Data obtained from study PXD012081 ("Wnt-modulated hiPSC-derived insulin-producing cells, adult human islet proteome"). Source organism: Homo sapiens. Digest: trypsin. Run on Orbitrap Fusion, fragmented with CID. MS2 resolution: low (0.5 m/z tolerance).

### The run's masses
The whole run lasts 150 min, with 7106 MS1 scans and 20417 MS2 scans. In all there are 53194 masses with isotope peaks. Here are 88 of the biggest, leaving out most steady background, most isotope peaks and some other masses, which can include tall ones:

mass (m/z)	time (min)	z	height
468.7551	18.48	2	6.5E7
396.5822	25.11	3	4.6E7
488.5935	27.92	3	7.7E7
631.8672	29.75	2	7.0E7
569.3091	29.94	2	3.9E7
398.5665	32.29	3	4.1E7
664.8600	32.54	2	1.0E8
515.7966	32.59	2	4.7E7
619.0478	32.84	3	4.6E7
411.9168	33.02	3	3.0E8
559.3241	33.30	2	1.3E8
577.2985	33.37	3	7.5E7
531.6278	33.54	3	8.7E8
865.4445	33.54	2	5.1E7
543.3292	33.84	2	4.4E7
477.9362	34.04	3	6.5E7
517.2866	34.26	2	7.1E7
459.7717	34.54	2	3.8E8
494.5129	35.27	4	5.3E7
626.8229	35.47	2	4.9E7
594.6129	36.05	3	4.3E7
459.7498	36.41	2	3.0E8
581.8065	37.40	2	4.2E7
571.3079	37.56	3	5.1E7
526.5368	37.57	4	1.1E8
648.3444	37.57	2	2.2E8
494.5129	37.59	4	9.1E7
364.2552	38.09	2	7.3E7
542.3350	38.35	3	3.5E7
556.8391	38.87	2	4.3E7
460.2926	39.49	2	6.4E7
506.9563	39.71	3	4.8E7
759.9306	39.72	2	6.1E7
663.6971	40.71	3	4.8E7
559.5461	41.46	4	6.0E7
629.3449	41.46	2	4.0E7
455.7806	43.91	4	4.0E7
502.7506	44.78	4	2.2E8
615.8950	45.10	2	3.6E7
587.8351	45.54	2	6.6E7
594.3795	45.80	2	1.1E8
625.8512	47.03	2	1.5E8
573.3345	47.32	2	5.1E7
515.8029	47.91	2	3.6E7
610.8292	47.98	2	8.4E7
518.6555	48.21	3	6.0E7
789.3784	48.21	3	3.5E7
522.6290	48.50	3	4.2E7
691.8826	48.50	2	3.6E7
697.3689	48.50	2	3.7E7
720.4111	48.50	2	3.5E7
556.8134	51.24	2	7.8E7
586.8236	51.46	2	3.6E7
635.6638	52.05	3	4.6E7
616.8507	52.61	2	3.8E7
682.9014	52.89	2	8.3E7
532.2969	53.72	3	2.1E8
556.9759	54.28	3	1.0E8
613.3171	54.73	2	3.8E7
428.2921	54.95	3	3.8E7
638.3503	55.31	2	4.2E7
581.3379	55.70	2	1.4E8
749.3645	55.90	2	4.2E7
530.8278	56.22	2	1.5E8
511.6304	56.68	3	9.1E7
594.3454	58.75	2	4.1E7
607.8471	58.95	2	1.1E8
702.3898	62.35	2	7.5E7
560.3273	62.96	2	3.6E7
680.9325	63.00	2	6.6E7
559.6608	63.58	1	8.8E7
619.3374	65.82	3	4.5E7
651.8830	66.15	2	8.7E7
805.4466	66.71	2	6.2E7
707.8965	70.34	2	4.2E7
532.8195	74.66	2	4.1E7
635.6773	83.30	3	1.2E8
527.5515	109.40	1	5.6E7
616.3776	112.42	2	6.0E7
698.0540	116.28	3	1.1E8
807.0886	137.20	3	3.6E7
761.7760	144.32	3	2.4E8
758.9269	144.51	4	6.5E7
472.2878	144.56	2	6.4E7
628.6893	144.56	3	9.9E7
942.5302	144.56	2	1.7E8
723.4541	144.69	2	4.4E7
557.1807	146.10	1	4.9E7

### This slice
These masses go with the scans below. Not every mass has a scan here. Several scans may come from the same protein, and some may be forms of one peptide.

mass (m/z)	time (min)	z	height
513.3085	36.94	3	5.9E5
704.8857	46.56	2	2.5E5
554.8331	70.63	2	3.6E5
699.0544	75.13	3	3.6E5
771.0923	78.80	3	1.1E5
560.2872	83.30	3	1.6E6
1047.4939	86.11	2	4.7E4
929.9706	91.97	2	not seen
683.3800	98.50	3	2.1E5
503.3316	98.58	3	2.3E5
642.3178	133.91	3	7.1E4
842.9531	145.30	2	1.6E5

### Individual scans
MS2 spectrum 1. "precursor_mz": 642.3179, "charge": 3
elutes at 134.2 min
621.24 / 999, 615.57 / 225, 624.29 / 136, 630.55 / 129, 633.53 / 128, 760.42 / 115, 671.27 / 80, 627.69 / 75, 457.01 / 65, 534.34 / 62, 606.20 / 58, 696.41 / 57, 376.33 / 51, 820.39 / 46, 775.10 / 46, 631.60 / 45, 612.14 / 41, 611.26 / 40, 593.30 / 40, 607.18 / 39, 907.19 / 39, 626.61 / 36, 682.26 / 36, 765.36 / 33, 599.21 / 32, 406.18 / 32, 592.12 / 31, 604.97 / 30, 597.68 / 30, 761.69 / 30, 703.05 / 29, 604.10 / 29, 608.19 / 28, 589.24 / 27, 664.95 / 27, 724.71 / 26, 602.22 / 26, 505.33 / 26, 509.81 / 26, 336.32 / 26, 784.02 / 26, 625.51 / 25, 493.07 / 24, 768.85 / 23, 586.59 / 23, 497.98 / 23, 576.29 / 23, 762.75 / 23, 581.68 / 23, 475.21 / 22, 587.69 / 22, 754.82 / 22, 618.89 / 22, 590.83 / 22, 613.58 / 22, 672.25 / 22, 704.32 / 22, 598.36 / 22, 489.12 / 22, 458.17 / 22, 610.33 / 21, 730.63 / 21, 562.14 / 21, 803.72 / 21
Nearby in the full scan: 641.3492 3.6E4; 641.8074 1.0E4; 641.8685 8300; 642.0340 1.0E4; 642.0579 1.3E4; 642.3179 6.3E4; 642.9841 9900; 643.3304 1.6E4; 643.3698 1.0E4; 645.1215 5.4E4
Annotated peaks:
406.18: y3 +AC[Carbamidomethyl]R
534.34: y4 +Q
671.27: y5 +H
760.42: b5 or b11++
672.25: y5 isotope
Best hit: [TMT6plex]-C[Carbamidomethyl]LGSLFSM[Oxidation]LHQAC[Carbamidomethyl]R (0.99)

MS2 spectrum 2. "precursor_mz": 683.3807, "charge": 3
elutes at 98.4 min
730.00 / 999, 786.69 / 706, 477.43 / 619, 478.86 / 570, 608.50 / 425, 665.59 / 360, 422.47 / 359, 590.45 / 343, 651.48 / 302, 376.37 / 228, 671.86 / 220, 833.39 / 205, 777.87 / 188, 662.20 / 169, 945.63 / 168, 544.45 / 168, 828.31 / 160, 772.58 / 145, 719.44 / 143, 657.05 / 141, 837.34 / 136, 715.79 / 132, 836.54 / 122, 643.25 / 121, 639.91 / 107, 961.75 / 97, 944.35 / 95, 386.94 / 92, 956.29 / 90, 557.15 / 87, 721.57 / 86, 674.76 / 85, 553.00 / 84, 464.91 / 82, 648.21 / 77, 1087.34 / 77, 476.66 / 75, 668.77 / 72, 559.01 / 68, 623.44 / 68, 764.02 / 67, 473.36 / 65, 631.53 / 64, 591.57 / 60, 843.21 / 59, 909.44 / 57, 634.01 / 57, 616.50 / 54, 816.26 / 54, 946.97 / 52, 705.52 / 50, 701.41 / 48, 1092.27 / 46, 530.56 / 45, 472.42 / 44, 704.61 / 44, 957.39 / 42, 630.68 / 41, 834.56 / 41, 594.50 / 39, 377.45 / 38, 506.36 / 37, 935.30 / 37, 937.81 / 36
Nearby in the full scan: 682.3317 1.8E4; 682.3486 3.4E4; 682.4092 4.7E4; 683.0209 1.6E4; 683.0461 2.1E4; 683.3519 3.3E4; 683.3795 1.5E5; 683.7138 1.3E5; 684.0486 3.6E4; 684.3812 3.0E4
Annotated peaks:
376.37: y1 +K[TMT6plex]
477.43: y2 +T
590.45: y3 +I
719.44: y4 +E
833.39: y5 +N
961.75: y6 +Q
553.00: y12+++
506.36: b2 +[TMT6plex]-YL
643.25: b3 +H
386.94: b4++ +E
422.47: b5++ +A
478.86: b6++ +L
544.45: b7++ +M
608.50: b8++ +Q
665.59: b9++ +N
730.00: b10++ +E
786.69: b11++ +I
837.34: b12++ +T
701.41: y4-H2O
377.45: y1 isotope
591.57: y3 isotope
834.56: y5 isotope
Best hit: [TMT6plex]-YLHEALMQNEITK[TMT6plex] (0.99)

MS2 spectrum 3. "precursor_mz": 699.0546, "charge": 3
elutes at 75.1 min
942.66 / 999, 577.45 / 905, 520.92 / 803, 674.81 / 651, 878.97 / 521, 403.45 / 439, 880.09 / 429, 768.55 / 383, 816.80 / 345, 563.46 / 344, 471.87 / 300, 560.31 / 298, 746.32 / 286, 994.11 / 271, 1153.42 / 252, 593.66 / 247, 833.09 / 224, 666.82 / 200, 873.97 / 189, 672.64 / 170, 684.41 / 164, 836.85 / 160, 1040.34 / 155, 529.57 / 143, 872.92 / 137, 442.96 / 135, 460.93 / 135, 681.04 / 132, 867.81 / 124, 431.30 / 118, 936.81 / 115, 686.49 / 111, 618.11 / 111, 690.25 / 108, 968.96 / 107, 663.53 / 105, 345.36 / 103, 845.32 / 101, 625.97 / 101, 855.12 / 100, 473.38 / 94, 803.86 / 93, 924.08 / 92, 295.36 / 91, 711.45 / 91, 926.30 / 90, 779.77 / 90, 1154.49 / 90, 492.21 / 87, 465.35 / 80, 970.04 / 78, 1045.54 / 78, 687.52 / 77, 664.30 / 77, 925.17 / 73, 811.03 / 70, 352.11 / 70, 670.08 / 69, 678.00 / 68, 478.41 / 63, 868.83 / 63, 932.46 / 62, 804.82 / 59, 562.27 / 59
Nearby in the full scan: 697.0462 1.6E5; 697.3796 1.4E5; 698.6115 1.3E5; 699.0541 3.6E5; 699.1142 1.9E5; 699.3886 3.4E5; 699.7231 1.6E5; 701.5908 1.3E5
Annotated peaks:
431.30: y4
560.31: y5 +E
746.32: y7 +AD
845.32: y8 +V
471.87: y9++ +P
670.08: y13++
442.96: b5++
492.21: b6++ +V
1040.34: b7 +G
520.92: b7++
1153.42: b8 +I
577.45: b8++
625.97: b9++ +P
768.55: b12++ +VAD
833.09: b13++ +E
1154.49: b8 isotope
Best hit: [TMT6plex]-QRELQVGIPVADEAGQR (0.99)

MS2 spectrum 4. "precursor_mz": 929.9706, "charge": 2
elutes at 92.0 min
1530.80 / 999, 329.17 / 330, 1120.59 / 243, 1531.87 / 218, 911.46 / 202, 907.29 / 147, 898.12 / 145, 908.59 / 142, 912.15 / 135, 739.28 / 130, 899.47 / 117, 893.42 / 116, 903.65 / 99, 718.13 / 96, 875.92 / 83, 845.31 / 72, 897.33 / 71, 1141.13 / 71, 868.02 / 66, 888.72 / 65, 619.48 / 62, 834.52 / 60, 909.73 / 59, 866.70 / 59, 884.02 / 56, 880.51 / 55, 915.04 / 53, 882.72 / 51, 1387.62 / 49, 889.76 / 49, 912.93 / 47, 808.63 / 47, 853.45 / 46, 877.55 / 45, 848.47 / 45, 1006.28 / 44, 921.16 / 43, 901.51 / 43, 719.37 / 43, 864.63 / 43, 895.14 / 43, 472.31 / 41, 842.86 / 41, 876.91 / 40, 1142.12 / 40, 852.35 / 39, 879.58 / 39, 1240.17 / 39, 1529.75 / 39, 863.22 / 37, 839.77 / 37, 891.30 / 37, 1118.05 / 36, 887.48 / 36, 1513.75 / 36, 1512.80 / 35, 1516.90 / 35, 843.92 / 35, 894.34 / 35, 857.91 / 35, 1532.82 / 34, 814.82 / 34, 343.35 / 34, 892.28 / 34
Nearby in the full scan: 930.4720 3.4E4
Annotated peaks:
329.17: y3 +PGR
739.28: y7
853.45: y8 +N
1387.62: y13
343.35: b1 +[TMT6plex]-I
472.31: b2 +Q[Deamidated]
619.48: b3 +F
718.13: b4 +V
1120.59: b8
1530.80: b12
1512.80: b12-H2O
1531.87: b12 isotope
Best hit: [TMT6plex]-IQ[Deamidated]FVGAC[Carbamidomethyl]NPPTDPGR (0.99)

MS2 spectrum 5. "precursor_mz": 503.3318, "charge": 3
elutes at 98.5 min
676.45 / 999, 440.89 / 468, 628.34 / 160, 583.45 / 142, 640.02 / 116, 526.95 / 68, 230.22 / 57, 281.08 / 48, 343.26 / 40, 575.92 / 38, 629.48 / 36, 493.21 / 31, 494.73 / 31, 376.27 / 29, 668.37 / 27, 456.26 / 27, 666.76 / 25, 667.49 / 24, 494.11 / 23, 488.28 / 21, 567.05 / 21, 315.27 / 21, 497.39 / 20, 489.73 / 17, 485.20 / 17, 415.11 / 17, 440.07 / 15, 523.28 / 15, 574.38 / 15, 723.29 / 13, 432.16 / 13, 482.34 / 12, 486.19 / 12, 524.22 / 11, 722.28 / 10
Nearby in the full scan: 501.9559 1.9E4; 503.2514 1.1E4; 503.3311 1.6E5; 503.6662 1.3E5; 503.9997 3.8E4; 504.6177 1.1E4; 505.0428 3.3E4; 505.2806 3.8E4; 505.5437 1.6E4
Annotated peaks:
376.27: y1 +K[TMT6plex]
440.89: y3++ +K[TMT6plex]F
526.95: y5++ +GD
583.45: y6++ +L
343.26: b1 +[TMT6plex]-L
456.26: b2 +L
628.34: b4 +GD
493.21: b5++ +K[TMT6plex]
567.05: b6++ +F
315.27: a1
629.48: b4 isotope
Best hit: [TMT6plex]-LLGDK[TMT6plex]FK[TMT6plex] (0.98)

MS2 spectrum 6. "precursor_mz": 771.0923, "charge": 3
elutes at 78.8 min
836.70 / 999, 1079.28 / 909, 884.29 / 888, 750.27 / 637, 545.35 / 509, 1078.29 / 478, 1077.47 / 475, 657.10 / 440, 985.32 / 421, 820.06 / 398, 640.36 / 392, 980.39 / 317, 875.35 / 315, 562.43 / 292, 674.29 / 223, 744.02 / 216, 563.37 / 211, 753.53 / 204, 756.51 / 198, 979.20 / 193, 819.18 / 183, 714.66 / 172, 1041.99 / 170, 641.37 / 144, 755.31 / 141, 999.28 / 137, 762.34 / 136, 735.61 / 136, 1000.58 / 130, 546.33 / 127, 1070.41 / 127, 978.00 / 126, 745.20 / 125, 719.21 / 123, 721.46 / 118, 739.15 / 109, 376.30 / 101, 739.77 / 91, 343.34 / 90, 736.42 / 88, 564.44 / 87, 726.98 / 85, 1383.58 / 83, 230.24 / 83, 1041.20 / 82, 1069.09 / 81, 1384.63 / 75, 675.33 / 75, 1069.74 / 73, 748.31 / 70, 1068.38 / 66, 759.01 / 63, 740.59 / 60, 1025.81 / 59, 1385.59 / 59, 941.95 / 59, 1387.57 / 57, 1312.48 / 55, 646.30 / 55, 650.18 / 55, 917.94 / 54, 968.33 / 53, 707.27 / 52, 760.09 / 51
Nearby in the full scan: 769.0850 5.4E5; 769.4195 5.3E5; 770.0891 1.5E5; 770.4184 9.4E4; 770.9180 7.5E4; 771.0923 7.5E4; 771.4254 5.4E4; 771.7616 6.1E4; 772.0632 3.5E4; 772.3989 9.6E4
Annotated peaks:
376.30: y1 +K[TMT6plex]
640.36: y3 +YT
755.31: y4 +D
1312.48: y7 +AK[TMT6plex]E
721.46: y8++ +E
941.95: y12++
985.32: y13++ +S
343.34: b1 +[TMT6plex]-L
545.35: b3 +SD
674.29: b4 +E
999.28: b7 +PVE
1070.41: b8 +A
714.66: b9++ +K[TMT6plex]
836.70: b11++ +ED
917.94: b12++ +Y
968.33: b13++ +T
646.30: a4
657.10: y7++ or y13+++
884.29: y5 or y11++
546.33: b3 isotope
641.37: y3 isotope
675.33: b4 isotope
Best hit: [TMT6plex]-LSDEPVEAK[TMT6plex]EDYTK[TMT6plex] (0.99)

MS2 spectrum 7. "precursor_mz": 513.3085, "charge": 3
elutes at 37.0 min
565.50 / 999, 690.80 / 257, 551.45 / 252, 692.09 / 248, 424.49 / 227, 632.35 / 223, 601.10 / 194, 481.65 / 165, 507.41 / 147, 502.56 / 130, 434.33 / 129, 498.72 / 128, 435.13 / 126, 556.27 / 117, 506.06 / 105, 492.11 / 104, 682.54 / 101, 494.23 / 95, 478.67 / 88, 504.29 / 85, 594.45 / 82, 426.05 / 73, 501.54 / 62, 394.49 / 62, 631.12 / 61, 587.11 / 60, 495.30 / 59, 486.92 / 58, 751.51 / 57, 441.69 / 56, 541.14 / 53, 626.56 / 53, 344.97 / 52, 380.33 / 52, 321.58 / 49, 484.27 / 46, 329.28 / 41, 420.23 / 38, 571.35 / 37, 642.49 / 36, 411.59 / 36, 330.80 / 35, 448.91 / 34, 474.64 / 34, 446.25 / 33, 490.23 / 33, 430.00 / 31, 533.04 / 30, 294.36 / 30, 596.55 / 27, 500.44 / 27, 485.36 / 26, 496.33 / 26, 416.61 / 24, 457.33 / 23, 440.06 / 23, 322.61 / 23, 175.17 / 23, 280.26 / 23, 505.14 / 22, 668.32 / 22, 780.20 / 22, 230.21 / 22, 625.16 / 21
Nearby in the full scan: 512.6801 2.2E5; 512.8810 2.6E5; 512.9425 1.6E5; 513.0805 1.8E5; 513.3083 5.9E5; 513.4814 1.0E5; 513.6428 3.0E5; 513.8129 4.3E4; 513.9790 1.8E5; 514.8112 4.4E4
Annotated peaks:
175.17: y1 +R
751.51: y6
494.23: b5++
601.10: b7++ +NV
682.54: b8++ +Y
551.45: b6++ or y4
507.41: prec-H2O+++
Best hit: [TMT6plex]-K[TMT6plex]TVAENVYR (0.99)

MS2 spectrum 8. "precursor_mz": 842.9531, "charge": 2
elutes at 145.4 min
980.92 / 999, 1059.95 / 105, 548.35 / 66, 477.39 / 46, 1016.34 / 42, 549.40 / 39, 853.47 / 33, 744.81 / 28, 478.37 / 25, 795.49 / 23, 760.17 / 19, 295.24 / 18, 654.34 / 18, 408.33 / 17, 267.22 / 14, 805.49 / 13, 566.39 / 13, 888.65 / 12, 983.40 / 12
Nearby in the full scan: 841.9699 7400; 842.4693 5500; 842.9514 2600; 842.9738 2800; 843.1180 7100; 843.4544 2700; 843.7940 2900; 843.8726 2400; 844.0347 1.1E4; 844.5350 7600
Annotated peaks: no assignments
Best hit: no confident match

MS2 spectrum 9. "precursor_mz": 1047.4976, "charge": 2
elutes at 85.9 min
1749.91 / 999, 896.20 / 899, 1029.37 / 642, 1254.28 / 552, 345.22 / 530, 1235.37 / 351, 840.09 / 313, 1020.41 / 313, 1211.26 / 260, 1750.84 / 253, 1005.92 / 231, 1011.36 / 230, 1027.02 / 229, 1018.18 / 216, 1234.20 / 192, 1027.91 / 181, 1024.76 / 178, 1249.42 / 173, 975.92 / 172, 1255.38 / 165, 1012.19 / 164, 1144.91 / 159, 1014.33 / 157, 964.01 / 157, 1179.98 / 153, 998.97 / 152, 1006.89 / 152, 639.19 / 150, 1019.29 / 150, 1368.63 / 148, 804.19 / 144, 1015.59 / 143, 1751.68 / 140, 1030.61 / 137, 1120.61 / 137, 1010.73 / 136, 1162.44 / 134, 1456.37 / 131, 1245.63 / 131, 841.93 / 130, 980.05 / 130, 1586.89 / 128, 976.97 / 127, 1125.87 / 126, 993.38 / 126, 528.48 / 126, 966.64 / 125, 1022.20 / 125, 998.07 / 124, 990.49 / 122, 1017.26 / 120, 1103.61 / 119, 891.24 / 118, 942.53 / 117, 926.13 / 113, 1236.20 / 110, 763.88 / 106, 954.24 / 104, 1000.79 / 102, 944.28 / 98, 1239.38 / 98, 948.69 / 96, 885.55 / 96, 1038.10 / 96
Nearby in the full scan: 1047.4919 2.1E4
Annotated peaks: no assignments
Best hit: no reliable match

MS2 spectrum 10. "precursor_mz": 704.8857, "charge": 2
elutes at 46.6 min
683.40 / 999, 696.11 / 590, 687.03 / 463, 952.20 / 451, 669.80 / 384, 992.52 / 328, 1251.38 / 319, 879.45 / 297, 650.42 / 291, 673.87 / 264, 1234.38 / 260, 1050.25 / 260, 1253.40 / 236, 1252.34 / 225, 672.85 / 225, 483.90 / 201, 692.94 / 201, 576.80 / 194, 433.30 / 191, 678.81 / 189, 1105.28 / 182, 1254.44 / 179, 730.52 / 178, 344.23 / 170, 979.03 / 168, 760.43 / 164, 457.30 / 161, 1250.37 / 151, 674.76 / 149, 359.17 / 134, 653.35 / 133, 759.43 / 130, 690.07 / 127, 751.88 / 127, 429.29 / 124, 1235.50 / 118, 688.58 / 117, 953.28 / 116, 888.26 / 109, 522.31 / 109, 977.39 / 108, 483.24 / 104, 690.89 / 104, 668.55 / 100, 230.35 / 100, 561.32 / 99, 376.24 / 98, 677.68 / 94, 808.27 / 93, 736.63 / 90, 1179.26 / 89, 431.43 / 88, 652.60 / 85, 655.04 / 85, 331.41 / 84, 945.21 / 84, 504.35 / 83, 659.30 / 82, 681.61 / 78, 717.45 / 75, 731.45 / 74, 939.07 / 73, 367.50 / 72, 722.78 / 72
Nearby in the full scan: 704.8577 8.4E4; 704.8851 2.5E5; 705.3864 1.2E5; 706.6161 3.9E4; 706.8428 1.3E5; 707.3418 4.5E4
Annotated peaks:
759.43: y6
1050.25: y8 +YQ
359.17: b1 +[TMT6plex]-E
522.31: b2 +Y
650.42: b3 +Q
879.45: b5 +TQ
992.52: b6 +L
1234.38: b8 +IQ[Deamidated]
696.11: prec-H2O++
1235.50: b8 isotope
Best hit: [TMT6plex]-EYQTQLIQ[Deamidated]R (0.99)

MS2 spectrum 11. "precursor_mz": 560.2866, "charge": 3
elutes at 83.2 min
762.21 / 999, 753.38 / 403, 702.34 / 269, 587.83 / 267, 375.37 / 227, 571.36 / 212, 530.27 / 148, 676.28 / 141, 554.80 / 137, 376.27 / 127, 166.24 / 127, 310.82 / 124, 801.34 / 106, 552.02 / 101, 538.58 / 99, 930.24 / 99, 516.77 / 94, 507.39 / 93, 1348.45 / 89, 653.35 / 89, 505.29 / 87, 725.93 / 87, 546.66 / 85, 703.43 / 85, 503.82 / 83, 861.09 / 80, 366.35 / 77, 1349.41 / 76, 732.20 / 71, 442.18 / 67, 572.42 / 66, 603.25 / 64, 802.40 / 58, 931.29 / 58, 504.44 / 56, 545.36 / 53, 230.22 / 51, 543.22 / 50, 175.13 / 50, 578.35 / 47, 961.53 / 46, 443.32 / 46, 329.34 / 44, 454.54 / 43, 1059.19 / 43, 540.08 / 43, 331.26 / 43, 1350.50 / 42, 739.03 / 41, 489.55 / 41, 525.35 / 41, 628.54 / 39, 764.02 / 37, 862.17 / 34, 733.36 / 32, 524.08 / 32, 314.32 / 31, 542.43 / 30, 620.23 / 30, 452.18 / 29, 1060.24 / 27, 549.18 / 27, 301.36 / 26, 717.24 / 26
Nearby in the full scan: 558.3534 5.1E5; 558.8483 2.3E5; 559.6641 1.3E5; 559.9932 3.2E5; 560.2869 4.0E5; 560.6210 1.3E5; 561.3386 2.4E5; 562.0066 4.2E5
Annotated peaks:
175.13: y1 +R
331.26: y2 +R
166.24: y2++
620.23: y4 +C[Carbamidomethyl]E
310.82: y4++
375.37: y5++ +E
554.80: y8++ +MVE
676.28: y10++ +LE
571.36: b3 +[TMT6plex]-VLE
702.34: b4 +M
801.34: b5 +V
930.24: b6 +E
530.27: b7++ +E
1348.45: b9 +C[Carbamidomethyl]E
603.25: y4-NH3
732.20: y5-NH3
543.22: a3
572.42: b3 isotope
703.43: b4 isotope
733.36: y5-NH3 isotope
802.40: b5 isotope
931.29: b6 isotope
1349.41: b9 isotope
Best hit: [TMT6plex]-VLEMVEEC[Carbamidomethyl]ERR (0.99)

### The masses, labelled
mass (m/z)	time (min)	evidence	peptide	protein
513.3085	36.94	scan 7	[TMT6plex]-K[TMT6plex]TVAENVYR	SACS
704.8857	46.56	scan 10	[TMT6plex]-EYQTQLIQ[Deamidated]R	DYNC1H1
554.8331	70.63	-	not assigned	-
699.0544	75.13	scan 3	[TMT6plex]-QRELQVGIPVADEAGQR	SFXN3
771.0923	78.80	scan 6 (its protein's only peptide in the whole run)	[TMT6plex]-LSDEPVEAK[TMT6plex]EDYTK[TMT6plex]	RNASEH2B (rests on one peptide)
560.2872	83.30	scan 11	[TMT6plex]-VLEMVEEC[Carbamidomethyl]ERR	TFIP11
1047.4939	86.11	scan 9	not assigned	-
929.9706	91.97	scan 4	[TMT6plex]-IQ[Deamidated]FVGAC[Carbamidomethyl]NPPTDPGR	DYNC1H1
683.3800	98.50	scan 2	[TMT6plex]-YLHEALMQNEITK[TMT6plex]	SACS
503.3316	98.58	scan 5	[TMT6plex]-LLGDK[TMT6plex]FK[TMT6plex]	SMYD5
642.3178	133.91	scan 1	[TMT6plex]-C[Carbamidomethyl]LGSLFSM[Oxidation]LHQAC[Carbamidomethyl]R	DYNC1H1
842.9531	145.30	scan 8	not assigned	-

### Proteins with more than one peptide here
- Scans 1, 4 and 10: 3 peptides of Cytoplasmic dynein 1 heavy chain 1 (DYNC1H1, Q14204). These scans cover residues 603-611, 2454-2467 and 2706-2720 of its 4646 residues.
- Scans 2 and 7: 2 peptides of Sacsin (SACS, Q9NZJ4). These scans cover residues 2322-2334 and 3049-3057 of its 4579 residues.